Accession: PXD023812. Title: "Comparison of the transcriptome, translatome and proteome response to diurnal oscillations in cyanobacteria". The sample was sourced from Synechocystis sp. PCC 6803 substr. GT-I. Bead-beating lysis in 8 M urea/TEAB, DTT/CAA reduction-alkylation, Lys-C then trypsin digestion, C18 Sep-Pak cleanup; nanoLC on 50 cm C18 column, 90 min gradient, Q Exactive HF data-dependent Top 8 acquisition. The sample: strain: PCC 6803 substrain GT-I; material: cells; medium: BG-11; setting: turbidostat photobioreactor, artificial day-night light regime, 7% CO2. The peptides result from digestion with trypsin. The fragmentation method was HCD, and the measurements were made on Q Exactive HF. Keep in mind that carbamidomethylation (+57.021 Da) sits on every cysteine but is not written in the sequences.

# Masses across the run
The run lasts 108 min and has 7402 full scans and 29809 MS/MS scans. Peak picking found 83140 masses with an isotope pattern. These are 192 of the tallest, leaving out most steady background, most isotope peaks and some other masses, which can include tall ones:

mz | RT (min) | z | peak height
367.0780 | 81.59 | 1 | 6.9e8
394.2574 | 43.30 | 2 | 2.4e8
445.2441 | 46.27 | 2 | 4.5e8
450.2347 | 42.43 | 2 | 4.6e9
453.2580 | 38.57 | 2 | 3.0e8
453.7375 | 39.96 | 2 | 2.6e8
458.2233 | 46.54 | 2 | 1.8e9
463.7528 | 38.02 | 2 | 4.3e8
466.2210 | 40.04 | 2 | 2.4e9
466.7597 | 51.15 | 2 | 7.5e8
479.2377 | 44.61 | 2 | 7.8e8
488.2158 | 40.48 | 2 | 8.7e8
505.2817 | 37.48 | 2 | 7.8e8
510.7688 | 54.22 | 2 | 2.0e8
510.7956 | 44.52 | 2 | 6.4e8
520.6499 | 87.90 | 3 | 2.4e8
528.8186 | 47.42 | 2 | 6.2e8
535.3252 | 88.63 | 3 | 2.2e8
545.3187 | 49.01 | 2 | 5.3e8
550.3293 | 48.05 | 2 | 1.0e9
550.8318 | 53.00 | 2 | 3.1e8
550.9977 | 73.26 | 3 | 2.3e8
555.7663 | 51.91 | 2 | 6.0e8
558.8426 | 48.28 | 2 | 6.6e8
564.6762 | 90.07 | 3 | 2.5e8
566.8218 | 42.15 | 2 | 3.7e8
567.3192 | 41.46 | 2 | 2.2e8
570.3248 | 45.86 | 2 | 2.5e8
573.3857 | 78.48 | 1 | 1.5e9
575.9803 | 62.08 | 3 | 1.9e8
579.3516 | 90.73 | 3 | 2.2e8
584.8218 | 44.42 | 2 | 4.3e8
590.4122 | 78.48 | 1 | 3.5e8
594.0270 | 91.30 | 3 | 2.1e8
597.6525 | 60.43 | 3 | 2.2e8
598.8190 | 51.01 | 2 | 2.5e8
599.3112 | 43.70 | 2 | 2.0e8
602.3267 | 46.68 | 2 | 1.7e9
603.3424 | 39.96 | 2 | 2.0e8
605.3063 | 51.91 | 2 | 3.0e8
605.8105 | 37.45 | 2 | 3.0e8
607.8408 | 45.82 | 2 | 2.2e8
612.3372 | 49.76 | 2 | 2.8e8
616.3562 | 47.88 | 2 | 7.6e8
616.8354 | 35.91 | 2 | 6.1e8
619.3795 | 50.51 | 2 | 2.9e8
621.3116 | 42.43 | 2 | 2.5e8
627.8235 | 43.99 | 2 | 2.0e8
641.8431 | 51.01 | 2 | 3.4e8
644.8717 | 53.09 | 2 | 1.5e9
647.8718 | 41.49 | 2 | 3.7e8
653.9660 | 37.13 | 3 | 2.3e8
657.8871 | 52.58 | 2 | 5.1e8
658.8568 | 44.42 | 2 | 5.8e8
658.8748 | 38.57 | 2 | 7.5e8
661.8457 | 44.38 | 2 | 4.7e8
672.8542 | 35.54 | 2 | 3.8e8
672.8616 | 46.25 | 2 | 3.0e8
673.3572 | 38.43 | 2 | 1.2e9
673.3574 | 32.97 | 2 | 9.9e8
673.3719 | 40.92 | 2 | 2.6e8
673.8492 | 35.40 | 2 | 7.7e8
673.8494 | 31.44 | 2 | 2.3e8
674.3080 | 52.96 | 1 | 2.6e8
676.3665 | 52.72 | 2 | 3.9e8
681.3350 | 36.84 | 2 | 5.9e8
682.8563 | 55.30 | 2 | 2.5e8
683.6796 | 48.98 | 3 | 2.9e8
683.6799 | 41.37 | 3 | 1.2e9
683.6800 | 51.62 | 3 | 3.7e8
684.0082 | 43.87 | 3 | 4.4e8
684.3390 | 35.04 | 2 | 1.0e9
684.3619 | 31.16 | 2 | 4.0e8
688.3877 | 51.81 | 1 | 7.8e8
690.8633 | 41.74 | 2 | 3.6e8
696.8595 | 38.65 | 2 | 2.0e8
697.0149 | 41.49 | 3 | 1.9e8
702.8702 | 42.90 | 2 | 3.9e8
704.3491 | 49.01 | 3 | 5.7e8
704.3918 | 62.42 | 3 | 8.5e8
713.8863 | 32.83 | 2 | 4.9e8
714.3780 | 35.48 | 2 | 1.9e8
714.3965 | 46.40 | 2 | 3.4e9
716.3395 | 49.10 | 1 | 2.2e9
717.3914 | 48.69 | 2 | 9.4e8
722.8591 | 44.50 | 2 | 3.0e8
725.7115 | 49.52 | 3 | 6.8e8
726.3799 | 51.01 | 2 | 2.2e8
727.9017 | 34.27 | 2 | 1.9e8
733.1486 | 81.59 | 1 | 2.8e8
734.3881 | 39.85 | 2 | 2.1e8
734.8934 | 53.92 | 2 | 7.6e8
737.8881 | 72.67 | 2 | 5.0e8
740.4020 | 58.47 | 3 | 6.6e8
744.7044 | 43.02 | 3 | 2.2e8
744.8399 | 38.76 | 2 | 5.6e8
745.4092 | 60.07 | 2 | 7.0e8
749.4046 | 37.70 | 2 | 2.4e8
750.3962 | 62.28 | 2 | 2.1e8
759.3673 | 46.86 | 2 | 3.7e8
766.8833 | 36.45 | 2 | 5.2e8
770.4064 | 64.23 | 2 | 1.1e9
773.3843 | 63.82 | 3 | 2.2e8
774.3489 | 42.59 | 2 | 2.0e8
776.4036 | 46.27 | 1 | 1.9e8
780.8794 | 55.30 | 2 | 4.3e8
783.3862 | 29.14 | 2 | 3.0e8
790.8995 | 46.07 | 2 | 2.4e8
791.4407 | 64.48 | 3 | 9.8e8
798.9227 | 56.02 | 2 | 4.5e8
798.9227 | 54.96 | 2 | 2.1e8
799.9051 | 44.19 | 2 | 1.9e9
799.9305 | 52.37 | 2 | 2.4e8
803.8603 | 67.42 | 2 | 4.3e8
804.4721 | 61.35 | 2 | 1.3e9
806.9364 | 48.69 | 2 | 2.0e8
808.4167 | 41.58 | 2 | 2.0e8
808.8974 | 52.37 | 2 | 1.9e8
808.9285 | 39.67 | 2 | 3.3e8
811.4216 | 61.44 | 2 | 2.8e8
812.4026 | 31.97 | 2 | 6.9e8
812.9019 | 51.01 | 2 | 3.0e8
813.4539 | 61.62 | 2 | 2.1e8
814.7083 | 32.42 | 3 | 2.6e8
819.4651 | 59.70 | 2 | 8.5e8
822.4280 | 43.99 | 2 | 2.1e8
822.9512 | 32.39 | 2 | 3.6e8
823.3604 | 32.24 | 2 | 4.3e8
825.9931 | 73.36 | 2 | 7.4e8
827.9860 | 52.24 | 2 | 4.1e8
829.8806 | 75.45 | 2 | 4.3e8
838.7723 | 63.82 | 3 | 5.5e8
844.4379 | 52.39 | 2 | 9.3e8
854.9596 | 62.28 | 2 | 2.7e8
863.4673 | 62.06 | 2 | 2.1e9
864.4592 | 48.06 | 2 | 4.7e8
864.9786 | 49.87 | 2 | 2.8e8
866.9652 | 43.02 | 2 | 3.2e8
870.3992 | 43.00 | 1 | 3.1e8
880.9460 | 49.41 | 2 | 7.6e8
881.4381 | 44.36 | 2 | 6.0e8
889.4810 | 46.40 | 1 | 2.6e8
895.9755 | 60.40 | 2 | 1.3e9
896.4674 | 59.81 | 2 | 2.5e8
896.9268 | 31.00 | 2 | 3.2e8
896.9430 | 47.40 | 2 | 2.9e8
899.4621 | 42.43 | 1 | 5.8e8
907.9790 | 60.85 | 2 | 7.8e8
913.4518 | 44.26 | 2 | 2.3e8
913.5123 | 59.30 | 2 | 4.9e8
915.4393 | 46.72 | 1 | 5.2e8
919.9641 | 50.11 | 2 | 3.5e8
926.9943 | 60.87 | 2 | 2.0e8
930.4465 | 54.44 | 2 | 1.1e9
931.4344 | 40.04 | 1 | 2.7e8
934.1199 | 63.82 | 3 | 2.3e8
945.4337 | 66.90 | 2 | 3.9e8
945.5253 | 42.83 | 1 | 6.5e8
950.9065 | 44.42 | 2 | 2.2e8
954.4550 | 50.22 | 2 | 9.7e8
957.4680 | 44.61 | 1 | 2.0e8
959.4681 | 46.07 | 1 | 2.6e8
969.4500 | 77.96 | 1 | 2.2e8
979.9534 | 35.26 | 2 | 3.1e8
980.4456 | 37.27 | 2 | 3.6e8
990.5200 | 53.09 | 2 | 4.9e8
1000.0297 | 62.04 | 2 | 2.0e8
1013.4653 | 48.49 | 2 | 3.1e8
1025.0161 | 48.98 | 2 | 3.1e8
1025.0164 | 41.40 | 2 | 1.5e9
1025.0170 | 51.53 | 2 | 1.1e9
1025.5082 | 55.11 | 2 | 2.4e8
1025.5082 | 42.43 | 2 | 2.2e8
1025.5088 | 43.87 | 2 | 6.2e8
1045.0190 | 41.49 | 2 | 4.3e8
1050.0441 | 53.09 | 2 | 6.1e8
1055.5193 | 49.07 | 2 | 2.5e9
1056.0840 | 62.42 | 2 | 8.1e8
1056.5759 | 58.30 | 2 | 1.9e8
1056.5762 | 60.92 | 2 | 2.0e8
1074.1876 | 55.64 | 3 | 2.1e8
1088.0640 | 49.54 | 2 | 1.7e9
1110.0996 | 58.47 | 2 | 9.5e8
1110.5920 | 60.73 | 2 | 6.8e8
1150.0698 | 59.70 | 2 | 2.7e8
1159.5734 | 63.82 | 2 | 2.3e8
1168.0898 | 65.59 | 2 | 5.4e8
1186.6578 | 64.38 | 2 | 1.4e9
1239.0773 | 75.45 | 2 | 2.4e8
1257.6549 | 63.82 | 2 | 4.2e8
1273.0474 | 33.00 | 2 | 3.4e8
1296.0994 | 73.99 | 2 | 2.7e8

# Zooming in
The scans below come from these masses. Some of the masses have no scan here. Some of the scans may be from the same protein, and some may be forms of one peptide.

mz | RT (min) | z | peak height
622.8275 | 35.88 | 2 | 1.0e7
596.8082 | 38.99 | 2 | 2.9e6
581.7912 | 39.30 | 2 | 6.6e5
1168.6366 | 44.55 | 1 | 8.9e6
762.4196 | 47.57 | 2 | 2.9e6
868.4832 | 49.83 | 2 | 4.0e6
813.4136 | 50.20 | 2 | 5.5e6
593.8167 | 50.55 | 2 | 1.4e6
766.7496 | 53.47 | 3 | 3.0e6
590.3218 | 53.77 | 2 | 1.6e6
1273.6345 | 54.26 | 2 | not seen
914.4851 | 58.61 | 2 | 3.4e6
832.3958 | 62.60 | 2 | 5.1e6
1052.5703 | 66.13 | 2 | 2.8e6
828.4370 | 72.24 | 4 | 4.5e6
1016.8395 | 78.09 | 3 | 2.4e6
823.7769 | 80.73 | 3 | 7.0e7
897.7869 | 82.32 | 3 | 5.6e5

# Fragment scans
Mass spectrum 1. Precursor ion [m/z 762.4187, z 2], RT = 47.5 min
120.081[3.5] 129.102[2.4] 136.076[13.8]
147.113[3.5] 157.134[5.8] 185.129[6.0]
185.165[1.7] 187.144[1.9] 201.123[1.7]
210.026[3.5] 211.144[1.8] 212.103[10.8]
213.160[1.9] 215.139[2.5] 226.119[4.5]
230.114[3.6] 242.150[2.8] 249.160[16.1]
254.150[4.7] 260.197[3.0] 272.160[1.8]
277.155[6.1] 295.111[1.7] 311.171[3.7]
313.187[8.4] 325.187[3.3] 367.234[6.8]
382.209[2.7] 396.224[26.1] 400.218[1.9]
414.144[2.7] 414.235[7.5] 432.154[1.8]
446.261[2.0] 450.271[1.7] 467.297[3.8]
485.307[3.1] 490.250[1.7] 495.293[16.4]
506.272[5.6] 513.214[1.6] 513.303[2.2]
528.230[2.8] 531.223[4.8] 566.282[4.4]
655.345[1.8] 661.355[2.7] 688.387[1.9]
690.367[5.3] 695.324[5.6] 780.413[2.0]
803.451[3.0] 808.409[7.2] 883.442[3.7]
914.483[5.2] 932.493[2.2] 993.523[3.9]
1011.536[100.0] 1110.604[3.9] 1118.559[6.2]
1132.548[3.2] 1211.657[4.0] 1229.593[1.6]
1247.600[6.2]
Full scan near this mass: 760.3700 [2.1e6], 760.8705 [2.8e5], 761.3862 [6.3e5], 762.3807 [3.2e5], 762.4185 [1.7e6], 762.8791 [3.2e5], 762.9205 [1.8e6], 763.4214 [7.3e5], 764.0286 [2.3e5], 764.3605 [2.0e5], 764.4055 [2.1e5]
Labelled peaks: 147.113 y1, 446.261 y4, 688.387 y6, 914.483 y8, 1011.536 y9, 506.272 y9^2+, 1110.604 y10, 1211.657 y11, 185.129 b2, 313.187 b3, 414.235 b4, 513.303 b5, 129.102 y1-18, 993.523 y9-18, 661.355 y12-18^2+, 396.224 b4-18, 495.293 b5-18, 157.134 a2, 485.307 a5, 201.123 internal-TV, 212.103 internal-QT-18, 230.114 internal-QT, 242.150 internal-LQ, 566.282 internal-PPELE, 695.324 internal-PPELEE
Sequence: ALQTVPPELEELGK [0.99]

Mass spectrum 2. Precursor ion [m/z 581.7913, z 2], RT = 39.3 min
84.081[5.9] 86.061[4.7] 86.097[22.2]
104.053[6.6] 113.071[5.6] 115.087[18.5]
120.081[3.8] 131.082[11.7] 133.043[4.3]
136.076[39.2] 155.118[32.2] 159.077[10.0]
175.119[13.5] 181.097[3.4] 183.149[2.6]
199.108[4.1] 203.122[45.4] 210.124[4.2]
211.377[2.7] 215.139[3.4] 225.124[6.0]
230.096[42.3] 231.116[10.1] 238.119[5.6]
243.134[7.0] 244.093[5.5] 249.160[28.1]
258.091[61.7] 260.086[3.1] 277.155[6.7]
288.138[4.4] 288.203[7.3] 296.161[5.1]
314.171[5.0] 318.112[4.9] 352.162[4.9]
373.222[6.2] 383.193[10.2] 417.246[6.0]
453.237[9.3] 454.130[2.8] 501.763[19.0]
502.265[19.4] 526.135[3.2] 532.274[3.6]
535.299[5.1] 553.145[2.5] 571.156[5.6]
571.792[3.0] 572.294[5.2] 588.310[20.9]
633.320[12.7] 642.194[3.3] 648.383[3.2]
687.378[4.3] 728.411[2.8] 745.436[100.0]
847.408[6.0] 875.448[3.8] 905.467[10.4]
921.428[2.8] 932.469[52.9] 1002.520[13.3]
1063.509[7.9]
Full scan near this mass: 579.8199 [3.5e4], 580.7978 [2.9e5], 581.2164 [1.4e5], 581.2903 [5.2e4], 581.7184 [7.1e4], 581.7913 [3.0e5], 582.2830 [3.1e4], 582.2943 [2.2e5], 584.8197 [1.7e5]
Labelled peaks: 175.119 y1, 288.203 y2, 417.246 y3, 532.274 y4, 633.320 y5, 875.448 y7, 932.469 y8, 1063.509 y9, 231.116 b2, 288.138 b3, 203.122 a2, 318.112 internal-MGE, 86.097 Imm-L/I, 104.053 Imm-M
Sequence: VMGELTDELR [0.99]

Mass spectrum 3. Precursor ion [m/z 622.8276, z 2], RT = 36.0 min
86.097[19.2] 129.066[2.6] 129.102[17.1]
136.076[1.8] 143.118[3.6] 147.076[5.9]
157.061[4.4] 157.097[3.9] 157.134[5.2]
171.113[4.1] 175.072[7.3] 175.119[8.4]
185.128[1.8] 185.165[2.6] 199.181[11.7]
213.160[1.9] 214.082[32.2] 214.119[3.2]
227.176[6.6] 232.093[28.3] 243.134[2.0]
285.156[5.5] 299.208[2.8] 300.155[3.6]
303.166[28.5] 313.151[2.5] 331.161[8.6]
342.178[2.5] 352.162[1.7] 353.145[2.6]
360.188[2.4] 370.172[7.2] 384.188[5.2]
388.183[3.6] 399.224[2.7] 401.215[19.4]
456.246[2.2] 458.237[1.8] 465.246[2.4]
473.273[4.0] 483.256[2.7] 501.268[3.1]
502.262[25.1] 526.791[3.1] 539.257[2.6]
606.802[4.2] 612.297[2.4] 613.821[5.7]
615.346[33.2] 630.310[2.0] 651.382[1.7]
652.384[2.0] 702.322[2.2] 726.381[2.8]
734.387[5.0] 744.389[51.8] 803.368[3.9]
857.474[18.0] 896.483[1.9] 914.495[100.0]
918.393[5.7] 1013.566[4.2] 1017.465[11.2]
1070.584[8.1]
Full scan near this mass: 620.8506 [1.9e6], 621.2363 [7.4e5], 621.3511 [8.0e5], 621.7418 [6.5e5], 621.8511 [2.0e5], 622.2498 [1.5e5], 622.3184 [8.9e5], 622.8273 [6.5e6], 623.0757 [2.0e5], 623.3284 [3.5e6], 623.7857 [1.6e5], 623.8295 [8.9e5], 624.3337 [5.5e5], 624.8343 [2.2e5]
Labelled peaks: 175.119 y1, 401.215 y3, 502.262 y4, 615.346 y5, 744.389 y6, 857.474 y7, 914.495 y8, 1013.566 y9, 1070.584 y10, 175.072 b2, 232.093 b3, 331.161 b4, 388.183 b5, 501.268 b6, 630.310 b7, 384.188 y3-17, 726.381 y6-18, 896.483 y8-18, 526.791 y10-18^2+, 157.061 b2-18, 214.082 b3-18, 313.151 b4-18, 370.172 b5-18, 483.256 b6-18, 612.297 b7-18, 147.076 a2, 303.166 a4, 360.188 a5, 473.273 a6, 613.821 prec-18^2+, 129.102 internal-GV-28, 143.118 internal-GL-28, 157.097 internal-GV, 171.113 internal-GL, 214.119 internal-GVG, 243.134 internal-LE, 300.155 internal-GLE, 399.224 internal-VGLE, 86.097 Imm-L/I
Sequence: SSGVGLEITPER [0.99]
Probably mixed in: IIVDTYGGYSR (2+), giving 227.176 b2, 539.257 y5, 702.322 y6, 803.368 y7, 918.393 y8, 1017.465 y9

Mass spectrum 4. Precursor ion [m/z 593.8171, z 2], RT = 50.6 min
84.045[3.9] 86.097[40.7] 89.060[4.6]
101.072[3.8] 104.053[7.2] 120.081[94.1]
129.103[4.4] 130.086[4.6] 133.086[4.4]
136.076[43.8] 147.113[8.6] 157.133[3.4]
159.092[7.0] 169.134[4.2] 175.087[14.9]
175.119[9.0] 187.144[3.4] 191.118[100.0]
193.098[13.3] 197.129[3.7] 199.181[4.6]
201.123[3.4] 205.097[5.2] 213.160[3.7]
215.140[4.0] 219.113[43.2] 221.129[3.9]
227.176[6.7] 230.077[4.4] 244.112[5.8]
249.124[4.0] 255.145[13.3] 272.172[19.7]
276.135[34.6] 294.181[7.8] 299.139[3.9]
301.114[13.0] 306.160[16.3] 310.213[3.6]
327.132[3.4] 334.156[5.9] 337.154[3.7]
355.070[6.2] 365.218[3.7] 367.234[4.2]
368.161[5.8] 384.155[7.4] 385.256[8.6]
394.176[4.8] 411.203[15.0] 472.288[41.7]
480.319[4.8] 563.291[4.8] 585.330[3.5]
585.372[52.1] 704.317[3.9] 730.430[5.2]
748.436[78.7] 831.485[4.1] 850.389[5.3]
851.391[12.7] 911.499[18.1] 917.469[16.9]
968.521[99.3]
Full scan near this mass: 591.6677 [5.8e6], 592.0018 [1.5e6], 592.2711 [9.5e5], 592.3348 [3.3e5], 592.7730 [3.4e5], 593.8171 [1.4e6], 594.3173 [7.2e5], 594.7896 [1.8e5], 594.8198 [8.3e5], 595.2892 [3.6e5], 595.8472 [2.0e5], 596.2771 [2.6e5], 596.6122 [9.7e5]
Labelled peaks: 175.119 y1, 272.172 y2, 385.256 y3, 472.288 y4, 585.372 y5, 748.436 y6, 911.499 y7, 968.521 y8, 219.113 b2, 276.135 b3, 255.145 y2-17, 730.430 y6-18, 191.118 a2, 201.123 internal-LS, 205.097 internal-FG, 299.139 internal-YY-28, 327.132 internal-YY, 368.161 internal-FGY, 384.155 internal-GYY, 86.097 Imm-L/I, 120.081 Imm-F, 136.076 Imm-Y
Sequence: AFGYYLSLPR [0.99]

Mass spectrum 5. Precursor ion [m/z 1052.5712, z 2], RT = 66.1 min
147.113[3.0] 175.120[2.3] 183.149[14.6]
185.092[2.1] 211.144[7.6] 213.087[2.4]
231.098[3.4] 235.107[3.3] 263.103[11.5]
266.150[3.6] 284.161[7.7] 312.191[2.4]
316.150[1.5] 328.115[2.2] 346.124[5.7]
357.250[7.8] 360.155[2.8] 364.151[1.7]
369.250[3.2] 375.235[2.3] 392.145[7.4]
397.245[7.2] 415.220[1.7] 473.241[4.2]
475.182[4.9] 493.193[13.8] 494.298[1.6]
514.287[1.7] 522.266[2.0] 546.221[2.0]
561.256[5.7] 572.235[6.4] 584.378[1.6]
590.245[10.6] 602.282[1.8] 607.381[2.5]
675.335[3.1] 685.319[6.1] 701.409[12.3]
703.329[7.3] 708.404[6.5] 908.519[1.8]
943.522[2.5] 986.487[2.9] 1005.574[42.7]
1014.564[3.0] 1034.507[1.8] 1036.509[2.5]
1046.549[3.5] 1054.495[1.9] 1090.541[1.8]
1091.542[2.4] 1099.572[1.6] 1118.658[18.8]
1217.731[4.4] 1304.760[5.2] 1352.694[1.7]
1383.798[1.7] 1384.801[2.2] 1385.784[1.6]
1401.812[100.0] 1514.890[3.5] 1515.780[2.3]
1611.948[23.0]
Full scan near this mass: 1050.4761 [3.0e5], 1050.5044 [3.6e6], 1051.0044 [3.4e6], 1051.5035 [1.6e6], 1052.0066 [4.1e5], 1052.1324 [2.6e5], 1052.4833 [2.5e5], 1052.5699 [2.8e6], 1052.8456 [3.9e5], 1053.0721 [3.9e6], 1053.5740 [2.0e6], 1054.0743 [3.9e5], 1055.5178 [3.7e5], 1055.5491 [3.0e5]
Labelled peaks: 175.120 y1, 375.235 y3, 708.404 y6, 908.519 y8, 1005.574 y9, 1118.658 y10, 1217.731 y11, 1304.760 y12, 1401.812 y13, 701.409 y13^2+, 1514.890 y14, 1611.948 y15, 263.103 b2, 392.145 b3, 493.193 b4, 590.245 b5, 703.329 b6, 986.487 b9, 1099.572 b10, 1383.798 y13-18, 475.182 b4-18, 572.235 b5-18, 685.319 b6-18, 235.107 a2, 364.151 a3, 675.335 a6, 183.149 internal-PI-28, 185.092 internal-PS, 211.144 internal-PI, 213.087 internal-ET-18, 231.098 internal-ET, 266.150 internal-PSV-18, 284.161 internal-PSV, 312.191 internal-TPI, 328.115 internal-DET-18, 346.124 internal-DET, 397.245 internal-IPSV, 494.298 internal-PIPSV, 607.381 internal-PIPSVL, 1384.801 y13-18 13C
Sequence: FDETPIPSVLPTVGYISLR [0.99]

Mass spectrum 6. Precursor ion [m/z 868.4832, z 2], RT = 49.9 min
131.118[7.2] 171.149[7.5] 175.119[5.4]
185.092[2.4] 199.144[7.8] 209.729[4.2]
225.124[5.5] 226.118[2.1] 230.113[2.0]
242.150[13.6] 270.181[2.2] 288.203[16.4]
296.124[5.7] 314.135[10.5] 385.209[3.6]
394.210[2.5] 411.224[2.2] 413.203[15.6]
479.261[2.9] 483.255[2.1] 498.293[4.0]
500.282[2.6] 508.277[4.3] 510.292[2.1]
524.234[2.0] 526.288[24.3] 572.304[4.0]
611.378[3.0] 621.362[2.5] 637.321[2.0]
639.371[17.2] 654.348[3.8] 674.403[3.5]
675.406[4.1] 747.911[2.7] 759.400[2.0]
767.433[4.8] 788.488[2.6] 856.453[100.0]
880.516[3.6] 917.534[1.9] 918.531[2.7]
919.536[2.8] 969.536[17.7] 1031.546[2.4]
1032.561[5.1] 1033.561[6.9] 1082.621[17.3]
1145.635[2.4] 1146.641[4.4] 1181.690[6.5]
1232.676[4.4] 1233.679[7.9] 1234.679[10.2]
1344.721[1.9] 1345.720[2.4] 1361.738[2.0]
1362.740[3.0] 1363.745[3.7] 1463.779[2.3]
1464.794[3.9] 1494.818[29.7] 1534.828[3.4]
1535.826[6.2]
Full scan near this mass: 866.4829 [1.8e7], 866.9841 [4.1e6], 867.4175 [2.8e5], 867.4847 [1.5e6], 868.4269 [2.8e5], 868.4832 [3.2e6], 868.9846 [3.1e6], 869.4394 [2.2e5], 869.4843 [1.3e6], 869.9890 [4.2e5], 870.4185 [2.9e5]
Labelled peaks: 175.119 y1, 288.203 y2, 500.282 y4, 759.400 y7, 856.453 y8, 969.536 y9, 1082.621 y10, 1181.690 y11, 1494.818 y14, 747.911 y14^2+, 242.150 b2, 654.348 b6, 767.433 b7, 880.516 b8, 483.255 y4-17, 225.124 b2-17, 637.321 b6-17, 185.092 internal-PS, 226.118 internal-QP, 296.124 internal-PSE-18, 314.135 internal-PSE, 413.203 internal-PSEV, 526.288 internal-PSEVL, 639.371 internal-PSEVLI
Sequence: LQPSEVLIPTSAPDIR [0.99]

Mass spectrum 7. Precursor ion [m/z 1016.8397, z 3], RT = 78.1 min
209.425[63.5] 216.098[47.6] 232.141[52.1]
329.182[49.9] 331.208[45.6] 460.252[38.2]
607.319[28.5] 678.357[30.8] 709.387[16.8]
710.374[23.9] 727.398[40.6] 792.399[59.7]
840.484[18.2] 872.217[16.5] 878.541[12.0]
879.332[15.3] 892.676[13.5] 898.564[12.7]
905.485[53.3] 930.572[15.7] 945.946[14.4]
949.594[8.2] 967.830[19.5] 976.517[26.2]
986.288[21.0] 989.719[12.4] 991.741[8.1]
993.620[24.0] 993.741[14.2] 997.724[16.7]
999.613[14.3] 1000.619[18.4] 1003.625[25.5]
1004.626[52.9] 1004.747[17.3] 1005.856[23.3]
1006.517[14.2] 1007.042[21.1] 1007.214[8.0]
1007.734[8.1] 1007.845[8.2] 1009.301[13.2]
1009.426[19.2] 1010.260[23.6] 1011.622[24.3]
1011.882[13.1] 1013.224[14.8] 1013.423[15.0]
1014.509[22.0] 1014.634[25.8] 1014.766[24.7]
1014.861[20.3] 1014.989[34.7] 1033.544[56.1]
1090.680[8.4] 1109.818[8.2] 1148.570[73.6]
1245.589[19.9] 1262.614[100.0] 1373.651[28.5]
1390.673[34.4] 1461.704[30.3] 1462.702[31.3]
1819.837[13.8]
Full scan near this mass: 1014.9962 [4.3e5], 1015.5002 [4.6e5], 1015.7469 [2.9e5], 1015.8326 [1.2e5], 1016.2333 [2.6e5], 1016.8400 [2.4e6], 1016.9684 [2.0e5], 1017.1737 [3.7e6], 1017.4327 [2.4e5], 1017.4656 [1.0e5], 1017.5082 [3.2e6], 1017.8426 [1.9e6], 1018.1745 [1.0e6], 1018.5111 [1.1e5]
Labelled peaks: 232.141 y2, 331.208 y3, 460.252 y4, 607.319 y5, 678.357 y6, 792.399 y7, 905.485 y8, 976.517 y9, 1033.544 y10, 1148.570 y11, 1262.614 y12, 1390.673 y13, 1461.704 y14, 216.098 b2, 329.182 b3, 727.398 b7, 840.484 b8, 1245.589 y12-17, 1373.651 y13-17, 709.387 b7-18, 710.374 b7-17, 1462.702 y14 13C
Sequence: TNLLDGLITAFAN[Deamidated]NQAQNN[Deamidated]GALNAFEVGR [0.50]; TNLLDGLITAFANN[Deamidated]QAQNN[Deamidated]GALNAFEVGR [0.40]; TNLLDGLITAFANNQ[Deamidated]AQNN[Deamidated]GALNAFEVGR [0.05]
The fragments leave the site open.

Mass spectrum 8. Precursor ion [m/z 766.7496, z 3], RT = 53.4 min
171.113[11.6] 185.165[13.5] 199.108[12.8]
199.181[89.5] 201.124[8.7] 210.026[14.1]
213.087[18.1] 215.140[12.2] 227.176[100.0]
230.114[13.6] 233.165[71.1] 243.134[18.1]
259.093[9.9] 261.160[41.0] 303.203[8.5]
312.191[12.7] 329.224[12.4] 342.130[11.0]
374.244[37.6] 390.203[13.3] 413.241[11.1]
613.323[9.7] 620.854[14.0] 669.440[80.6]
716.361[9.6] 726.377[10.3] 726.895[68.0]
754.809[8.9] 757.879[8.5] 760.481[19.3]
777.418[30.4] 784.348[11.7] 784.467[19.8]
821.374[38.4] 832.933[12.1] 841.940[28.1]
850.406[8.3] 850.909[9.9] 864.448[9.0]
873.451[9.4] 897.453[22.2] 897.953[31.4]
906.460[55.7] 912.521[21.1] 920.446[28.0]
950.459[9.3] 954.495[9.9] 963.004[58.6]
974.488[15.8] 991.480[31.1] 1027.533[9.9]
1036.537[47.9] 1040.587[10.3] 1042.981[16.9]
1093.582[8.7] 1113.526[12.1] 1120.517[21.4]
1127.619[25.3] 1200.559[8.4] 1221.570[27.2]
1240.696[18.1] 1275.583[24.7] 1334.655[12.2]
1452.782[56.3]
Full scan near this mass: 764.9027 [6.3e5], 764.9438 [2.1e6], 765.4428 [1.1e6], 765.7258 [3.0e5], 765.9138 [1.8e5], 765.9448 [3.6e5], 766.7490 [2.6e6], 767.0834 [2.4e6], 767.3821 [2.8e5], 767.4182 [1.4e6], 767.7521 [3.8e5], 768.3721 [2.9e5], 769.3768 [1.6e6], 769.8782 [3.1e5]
Labelled peaks: 303.203 y3, 669.440 y6, 784.467 y7, 912.521 y8, 1040.587 y9, 1127.619 y10, 1240.696 y11, 620.854 y11^2+, 1452.782 y13, 726.895 y13^2+, 777.418 y14^2+, 841.940 y15^2+, 906.460 y16^2+, 963.004 y17^2+, 1036.537 y18^2+, 227.176 b2, 374.244 b3, 832.933 y15-18^2+, 897.453 y16-18^2+, 897.953 y16-17^2+, 954.495 y17-17^2+, 1027.533 y18-18^2+, 199.181 a2, 171.113 internal-TP-28, 199.108 internal-TP, 201.124 internal-LS, 213.087 internal-PD, 215.140 internal-LE-28, 233.165 internal-LF-28, 243.134 internal-LE, 259.093 internal-EE, 261.160 internal-LF, 390.203 internal-FLE
Sequence: ILFLEETPDLSQQDPIRVGK [0.99]

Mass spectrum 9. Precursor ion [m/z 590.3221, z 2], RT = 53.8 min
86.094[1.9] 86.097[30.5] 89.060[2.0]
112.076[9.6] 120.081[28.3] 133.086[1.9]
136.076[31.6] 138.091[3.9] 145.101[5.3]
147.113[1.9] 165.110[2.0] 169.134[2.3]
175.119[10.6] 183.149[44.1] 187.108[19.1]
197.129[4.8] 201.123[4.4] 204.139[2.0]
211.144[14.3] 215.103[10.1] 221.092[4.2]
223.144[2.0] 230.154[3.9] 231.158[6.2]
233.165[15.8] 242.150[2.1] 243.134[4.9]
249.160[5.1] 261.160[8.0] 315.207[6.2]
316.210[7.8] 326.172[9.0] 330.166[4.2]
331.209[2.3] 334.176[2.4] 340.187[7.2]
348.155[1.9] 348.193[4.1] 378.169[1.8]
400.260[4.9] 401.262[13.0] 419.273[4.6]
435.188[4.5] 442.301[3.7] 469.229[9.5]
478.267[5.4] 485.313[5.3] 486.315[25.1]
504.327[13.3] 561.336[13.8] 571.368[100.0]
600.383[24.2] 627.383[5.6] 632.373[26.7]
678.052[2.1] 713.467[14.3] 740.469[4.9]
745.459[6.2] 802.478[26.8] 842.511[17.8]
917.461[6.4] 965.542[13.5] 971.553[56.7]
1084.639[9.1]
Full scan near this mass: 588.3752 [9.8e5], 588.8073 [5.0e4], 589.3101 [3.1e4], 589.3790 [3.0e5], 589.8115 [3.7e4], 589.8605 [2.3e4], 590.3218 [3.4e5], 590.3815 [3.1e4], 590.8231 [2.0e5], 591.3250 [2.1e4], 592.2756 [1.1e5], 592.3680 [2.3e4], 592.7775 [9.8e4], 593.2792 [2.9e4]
Labelled peaks: 175.119 y1, 561.336 y5, 632.373 y6, 745.459 y7, 802.478 y8, 965.542 y9, 215.103 b2, 378.169 b3, 435.188 b4, 187.108 a2, 242.150 internal-GLA, 334.176 internal-YGL, 86.097 Imm-L/I, 136.076 Imm-Y
Sequence: DVYGLASSLVR [0.99]

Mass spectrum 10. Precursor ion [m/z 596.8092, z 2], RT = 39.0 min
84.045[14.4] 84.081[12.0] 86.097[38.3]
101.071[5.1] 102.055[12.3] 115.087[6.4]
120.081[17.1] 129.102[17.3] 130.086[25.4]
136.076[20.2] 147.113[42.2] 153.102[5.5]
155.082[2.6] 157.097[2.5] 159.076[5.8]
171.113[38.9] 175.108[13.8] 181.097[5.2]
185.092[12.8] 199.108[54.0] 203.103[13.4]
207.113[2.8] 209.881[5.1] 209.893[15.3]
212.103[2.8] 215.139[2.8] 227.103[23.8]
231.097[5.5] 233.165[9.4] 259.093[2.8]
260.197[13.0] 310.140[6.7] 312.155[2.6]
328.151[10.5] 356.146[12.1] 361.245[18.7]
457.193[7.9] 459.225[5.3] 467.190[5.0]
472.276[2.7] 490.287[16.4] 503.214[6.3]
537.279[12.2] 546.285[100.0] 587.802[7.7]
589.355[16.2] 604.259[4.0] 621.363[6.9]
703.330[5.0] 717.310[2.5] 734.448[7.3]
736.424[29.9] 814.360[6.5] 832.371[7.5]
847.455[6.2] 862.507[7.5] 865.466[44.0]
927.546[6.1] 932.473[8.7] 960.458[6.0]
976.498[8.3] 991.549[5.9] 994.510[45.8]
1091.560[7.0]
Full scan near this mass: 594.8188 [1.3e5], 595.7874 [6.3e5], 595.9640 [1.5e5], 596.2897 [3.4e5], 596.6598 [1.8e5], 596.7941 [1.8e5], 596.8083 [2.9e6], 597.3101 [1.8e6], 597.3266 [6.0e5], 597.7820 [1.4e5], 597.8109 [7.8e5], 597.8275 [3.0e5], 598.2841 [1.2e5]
Labelled peaks: 147.113 y1, 260.197 y2, 361.245 y3, 490.287 y4, 589.355 y5, 736.424 y6, 865.466 y7, 994.510 y8, 1091.560 y9, 546.285 y9^2+, 199.108 b2, 328.151 b3, 457.193 b4, 604.259 b5, 703.330 b6, 832.371 b7, 129.102 y1-18, 130.086 y1-17, 472.276 y4-18, 847.455 y7-18, 976.498 y8-18, 537.279 y9-18^2+, 181.097 b2-18, 310.140 b3-18, 814.360 b7-18, 171.113 a2, 587.802 prec-18^2+, 203.103 internal-ET-28, 215.139 internal-TI, 227.103 internal-PE, 231.097 internal-ET, 259.093 internal-EE, 356.146 internal-PEE, 503.214 internal-PEEF, 84.045 Imm-E-18, 84.081 Imm-K-17, 86.097 Imm-L/I, 102.055 Imm-E, 120.081 Imm-F
Sequence: TPEEFVETIK [0.99]

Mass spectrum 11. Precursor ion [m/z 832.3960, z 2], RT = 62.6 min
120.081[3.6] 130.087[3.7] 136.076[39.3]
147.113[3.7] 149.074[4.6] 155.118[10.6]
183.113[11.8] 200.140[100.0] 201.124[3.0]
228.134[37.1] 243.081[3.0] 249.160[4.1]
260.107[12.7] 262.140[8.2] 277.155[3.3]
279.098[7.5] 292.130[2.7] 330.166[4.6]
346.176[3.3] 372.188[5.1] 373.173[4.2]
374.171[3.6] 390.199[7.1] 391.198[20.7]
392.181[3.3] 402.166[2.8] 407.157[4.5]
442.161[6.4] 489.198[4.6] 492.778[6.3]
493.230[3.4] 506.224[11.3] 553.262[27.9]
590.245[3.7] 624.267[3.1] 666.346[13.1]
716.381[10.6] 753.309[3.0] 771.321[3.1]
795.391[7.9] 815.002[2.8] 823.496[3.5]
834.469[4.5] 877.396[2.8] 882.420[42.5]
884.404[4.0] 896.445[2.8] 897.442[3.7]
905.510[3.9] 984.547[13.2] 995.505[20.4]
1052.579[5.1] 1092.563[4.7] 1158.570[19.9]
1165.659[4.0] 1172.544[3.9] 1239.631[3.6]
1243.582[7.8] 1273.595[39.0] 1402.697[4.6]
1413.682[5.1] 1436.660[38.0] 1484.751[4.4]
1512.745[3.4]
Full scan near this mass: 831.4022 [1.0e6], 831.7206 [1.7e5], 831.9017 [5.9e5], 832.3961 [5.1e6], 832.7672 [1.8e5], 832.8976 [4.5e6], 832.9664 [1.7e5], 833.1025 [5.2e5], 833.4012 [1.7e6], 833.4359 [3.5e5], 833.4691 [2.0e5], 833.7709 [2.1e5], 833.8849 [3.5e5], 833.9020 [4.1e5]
Labelled peaks: 147.113 y1, 262.140 y2, 390.199 y3, 553.262 y4, 666.346 y5, 795.391 y6, 882.420 y7, 995.505 y8, 1158.570 y9, 1273.595 y10, 1436.660 y11, 228.134 b2, 391.198 b3, 506.224 b4, 130.087 y1-17, 372.188 y3-18, 373.173 y3-17, 374.171 b3-17, 489.198 b4-17, 200.140 a2, 183.113 internal-LS-18, 201.124 internal-LS, 249.160 internal-LY-28, 277.155 internal-LY, 279.098 internal-YD, 292.130 internal-YQ, 330.166 internal-LSE, 392.181 internal-LYD, 407.157 internal-YQD, 442.161 internal-YDY, 493.230 internal-YLSE, 136.076 Imm-Y
Sequence: NLYDYLSEIYQDK [0.99]
Probably mixed in: LTGEVIFAPTAIFGTK (2+), giving 834.469 y8, 905.510 y9, 1052.579 y10, 1165.659 y11

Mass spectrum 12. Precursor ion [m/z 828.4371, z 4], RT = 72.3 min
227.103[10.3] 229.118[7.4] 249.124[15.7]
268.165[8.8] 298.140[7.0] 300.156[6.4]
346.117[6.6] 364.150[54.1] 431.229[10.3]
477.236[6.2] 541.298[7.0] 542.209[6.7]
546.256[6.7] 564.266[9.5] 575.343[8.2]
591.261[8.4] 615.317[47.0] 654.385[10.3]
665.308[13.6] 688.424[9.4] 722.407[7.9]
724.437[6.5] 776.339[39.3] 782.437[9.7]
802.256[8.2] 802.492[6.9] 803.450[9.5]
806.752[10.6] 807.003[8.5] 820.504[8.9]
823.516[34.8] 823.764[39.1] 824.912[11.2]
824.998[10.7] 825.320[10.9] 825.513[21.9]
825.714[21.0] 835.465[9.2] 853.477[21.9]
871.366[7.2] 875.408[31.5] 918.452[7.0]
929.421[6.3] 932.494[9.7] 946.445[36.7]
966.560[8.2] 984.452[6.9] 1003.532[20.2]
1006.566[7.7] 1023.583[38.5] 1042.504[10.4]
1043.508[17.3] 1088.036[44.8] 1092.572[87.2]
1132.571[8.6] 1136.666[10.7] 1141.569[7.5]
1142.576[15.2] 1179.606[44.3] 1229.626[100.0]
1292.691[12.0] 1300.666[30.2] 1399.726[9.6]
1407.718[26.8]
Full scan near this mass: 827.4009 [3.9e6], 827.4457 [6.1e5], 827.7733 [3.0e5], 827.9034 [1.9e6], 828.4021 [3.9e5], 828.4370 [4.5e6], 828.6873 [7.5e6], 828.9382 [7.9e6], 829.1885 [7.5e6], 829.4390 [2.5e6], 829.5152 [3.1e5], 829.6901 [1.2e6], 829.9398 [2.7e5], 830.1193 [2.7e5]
Labelled peaks: 575.343 y5, 688.424 y6, 803.450 y7, 1003.532 y9, 1132.571 y10, 1229.626 y11, 615.317 y11^2+, 1300.666 y12, 1399.726 y13, 1088.036 y20^2+, 229.118 b2, 300.156 b3, 541.298 b5, 654.385 b6, 782.437 b7, 853.477 b8, 966.560 b9, 1023.583 b10, 1136.666 b11, 835.465 b8-18, 1006.566 b10-17, 268.165 internal-GIP, 298.140 internal-APE, 346.117 internal-CGQ, 431.229 internal-PGLY, 542.209 internal-PEGE[Methyl]D, 591.261 internal-PGLYC
Sequence: EVALQLQALGIPGLYCGQVAPEGE[Methyl]DLTDIVK [0.60]; EVALQLQALGIPGLYCGQVAPE[Methyl]GEDLTDIVK [0.15]; another sequence or form [0.25]
The fragments leave the site open.

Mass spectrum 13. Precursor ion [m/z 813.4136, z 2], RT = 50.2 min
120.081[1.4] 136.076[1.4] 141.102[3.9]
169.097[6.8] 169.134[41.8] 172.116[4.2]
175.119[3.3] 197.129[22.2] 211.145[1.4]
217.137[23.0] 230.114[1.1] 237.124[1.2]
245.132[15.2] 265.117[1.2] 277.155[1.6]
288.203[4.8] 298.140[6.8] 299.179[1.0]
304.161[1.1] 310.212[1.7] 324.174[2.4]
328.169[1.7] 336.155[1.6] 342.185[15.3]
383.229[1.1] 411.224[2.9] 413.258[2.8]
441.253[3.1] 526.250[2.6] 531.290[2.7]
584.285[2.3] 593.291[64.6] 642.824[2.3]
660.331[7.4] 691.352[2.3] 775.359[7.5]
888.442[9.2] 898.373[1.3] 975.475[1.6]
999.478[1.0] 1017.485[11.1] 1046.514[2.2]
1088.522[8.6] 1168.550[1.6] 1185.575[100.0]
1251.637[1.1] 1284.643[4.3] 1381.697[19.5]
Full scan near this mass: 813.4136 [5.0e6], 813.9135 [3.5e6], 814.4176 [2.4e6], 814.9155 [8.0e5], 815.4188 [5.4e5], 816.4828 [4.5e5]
Labelled peaks: 175.119 y1, 288.203 y2, 531.290 y4, 660.331 y5, 775.359 y6, 888.442 y7, 1017.485 y8, 1088.522 y9, 1185.575 y10, 593.291 y10^2+, 1284.643 y11, 642.824 y11^2+, 1381.697 y12, 691.352 y12^2+, 245.132 b2, 342.185 b3, 441.253 b4, 999.478 y8-18, 1168.550 y10-17, 584.285 y10-18^2+, 324.174 b3-18, 217.137 a2, 413.258 a4, 141.102 internal-PA-28, 169.097 internal-PA, 169.134 internal-PV-28, 197.129 internal-PV, 211.145 internal-LP, 298.140 internal-PAE, 310.212 internal-LPV, 411.224 internal-PAEL, 526.250 internal-PAELD
Sequence: MLPVPAELDENELR [0.99]

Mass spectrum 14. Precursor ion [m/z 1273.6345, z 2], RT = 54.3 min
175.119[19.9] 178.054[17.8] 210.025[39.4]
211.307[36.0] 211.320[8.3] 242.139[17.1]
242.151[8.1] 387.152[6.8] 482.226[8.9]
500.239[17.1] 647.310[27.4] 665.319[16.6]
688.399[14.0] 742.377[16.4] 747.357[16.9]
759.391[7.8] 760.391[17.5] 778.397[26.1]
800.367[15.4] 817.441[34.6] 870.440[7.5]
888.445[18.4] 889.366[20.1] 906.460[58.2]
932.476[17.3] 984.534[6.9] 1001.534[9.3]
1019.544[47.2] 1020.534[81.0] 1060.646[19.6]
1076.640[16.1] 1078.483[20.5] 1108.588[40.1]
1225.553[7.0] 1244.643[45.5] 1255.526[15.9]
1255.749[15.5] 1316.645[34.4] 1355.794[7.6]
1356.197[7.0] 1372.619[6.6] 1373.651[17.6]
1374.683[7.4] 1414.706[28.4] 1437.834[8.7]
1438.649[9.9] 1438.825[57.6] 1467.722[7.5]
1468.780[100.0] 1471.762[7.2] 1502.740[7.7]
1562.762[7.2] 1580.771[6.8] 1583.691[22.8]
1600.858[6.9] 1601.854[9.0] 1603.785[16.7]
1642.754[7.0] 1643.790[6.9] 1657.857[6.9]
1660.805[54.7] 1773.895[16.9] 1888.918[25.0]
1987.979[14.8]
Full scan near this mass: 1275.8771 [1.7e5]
Labelled peaks: 175.119 y1, 747.357 y7, 1244.643 y12, 1502.740 y14, 1603.785 y15, 1660.805 y16, 1773.895 y17, 1888.918 y18, 1987.979 y19, 1643.790 y16-17
Sequence: LSVCVVDIGTEEPSTIVCGAANVR [0.90]

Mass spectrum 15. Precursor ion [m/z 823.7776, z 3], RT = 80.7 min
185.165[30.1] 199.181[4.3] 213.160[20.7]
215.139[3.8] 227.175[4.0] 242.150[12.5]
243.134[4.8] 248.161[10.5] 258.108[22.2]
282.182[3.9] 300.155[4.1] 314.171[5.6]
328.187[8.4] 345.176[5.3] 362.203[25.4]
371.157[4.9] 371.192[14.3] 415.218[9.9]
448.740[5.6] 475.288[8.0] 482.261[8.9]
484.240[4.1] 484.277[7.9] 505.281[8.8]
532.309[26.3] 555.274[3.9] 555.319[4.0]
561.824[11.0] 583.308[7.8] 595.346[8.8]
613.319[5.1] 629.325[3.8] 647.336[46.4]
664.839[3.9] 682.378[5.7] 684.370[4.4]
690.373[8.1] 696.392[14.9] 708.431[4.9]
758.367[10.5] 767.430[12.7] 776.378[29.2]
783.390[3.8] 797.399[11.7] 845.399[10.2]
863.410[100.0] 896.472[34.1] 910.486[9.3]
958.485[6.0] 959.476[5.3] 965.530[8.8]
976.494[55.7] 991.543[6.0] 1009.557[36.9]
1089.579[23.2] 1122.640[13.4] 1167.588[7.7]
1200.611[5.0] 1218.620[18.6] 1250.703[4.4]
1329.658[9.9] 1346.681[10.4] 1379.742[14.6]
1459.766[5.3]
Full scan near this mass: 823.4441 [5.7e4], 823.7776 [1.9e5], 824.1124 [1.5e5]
Labelled peaks: 248.161 y2, 362.203 y3, 475.288 y4, 532.309 y5, 647.336 y6, 776.378 y7, 863.410 y8, 976.494 y9, 1089.579 y10, 1218.620 y11, 1346.681 y12, 1459.766 y13, 213.160 b2, 328.187 b3, 415.218 b4, 583.308 b6, 696.392 b7, 767.430 b8, 896.472 b9, 1009.557 b10, 1122.640 b11, 1250.703 b12, 1379.742 b13, 345.176 y3-17, 629.325 y6-18, 758.367 y7-18, 845.399 y8-18, 958.485 y9-18, 959.476 y9-17, 1200.611 y11-18, 1329.658 y12-17, 664.839 y12-18^2+, 991.543 b10-18, 185.165 a2, 199.181 internal-II-28, 215.139 internal-EI-28, 227.175 internal-II, 242.150 internal-IQ, 243.134 internal-EI, 258.108 internal-QE, 282.182 internal-PAL, 314.171 internal-LAE, 371.157 internal-DSPA, 371.192 internal-IQE, 482.261 internal-PALAE, 484.277 internal-EIIQ, 595.346 internal-PALAEI
Sequence: IVDSPALAEIIQELLSEN[Deamidated]GINTK selected as M+1 [0.90]

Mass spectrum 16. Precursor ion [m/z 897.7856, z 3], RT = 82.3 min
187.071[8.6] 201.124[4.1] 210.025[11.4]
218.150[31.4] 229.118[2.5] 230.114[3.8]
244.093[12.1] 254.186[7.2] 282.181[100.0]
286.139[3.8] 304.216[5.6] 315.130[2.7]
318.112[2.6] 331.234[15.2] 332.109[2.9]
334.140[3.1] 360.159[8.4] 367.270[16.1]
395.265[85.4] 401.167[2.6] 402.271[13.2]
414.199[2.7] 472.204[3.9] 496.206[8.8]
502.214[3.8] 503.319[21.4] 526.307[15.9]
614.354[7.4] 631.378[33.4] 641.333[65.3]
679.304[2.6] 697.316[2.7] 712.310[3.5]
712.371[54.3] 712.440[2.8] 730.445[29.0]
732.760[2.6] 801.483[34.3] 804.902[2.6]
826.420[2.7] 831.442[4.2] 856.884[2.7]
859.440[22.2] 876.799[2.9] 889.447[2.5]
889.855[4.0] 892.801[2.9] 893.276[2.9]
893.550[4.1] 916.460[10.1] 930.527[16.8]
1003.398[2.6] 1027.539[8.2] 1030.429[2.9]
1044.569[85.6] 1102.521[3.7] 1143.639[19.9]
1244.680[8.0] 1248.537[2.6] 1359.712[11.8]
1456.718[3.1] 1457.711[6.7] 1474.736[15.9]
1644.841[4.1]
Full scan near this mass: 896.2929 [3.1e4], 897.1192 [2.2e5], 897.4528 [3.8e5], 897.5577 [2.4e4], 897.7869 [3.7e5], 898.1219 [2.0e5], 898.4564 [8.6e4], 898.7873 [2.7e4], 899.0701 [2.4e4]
Labelled peaks: none
Sequence: no peptide assigned

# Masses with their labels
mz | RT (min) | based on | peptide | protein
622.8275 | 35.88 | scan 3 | SSGVGLEITPER | pilM
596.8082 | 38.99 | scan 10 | TPEEFVETIK | Slr0658 protein (P74570)
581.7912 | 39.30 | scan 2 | VMGELTDELR | pilM
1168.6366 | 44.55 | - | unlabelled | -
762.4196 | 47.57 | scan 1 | ALQTVPPELEELGK | mutS
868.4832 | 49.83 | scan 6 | LQPSEVLIPTSAPDIR | mutS
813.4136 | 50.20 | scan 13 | MLPVPAELDENELR | pilM
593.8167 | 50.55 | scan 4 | AFGYYLSLPR | mutS
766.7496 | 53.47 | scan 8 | ILFLEETPDLSQQDPIRVGK | bfrA
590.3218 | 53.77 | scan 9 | DVYGLASSLVR | mutS
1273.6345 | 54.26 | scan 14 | LSVCVVDIGTEEPSTIVCGAANVR | pheT
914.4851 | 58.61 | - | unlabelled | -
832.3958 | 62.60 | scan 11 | NLYDYLSEIYQDK | Slr0658 protein (P74570)
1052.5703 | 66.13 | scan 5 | FDETPIPSVLPTVGYISLR | Slr0658 protein (P74570)
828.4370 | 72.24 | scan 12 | EVALQLQALGIPGLYCGQVAPEGE[Methyl]DLTDIVK (uncertain) | zam, if the peptide is right
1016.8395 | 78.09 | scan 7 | TNLLDGLITAFAN[Deamidated]NQAQNN[Deamidated]GALNAFEVGR (site uncertain) | pheT
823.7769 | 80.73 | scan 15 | IVDSPALAEIIQELLSEN[Deamidated]GINTK selected as M+1 | pilM
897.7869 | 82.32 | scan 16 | unlabelled | -

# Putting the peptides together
- Scans 1, 4, 6 and 9: 4 peptides of DNA mismatch repair protein MutS (mutS, P73769). These scans cover residues 192-207, 401-411, 429-442 and 507-516 of its 878 residues.
- Scans 2, 3, 13 and 15: 4 peptides of Membrane protein (pilM, P74186). These scans cover residues 13-24, 57-79, 94-107 and 280-289 of its 367 residues.
- Scans 5, 10 and 11: 3 peptides of Slr0658 protein (slr0658, P74570). These scans cover residues 49-61, 103-121 and 124-133 of its 331 residues.
- Scans 7 and 14: 2 peptides of Phenylalanine--tRNA ligase beta subunit (pheT, P74296). These scans cover residues 62-85 and 556-584 of its 810 residues.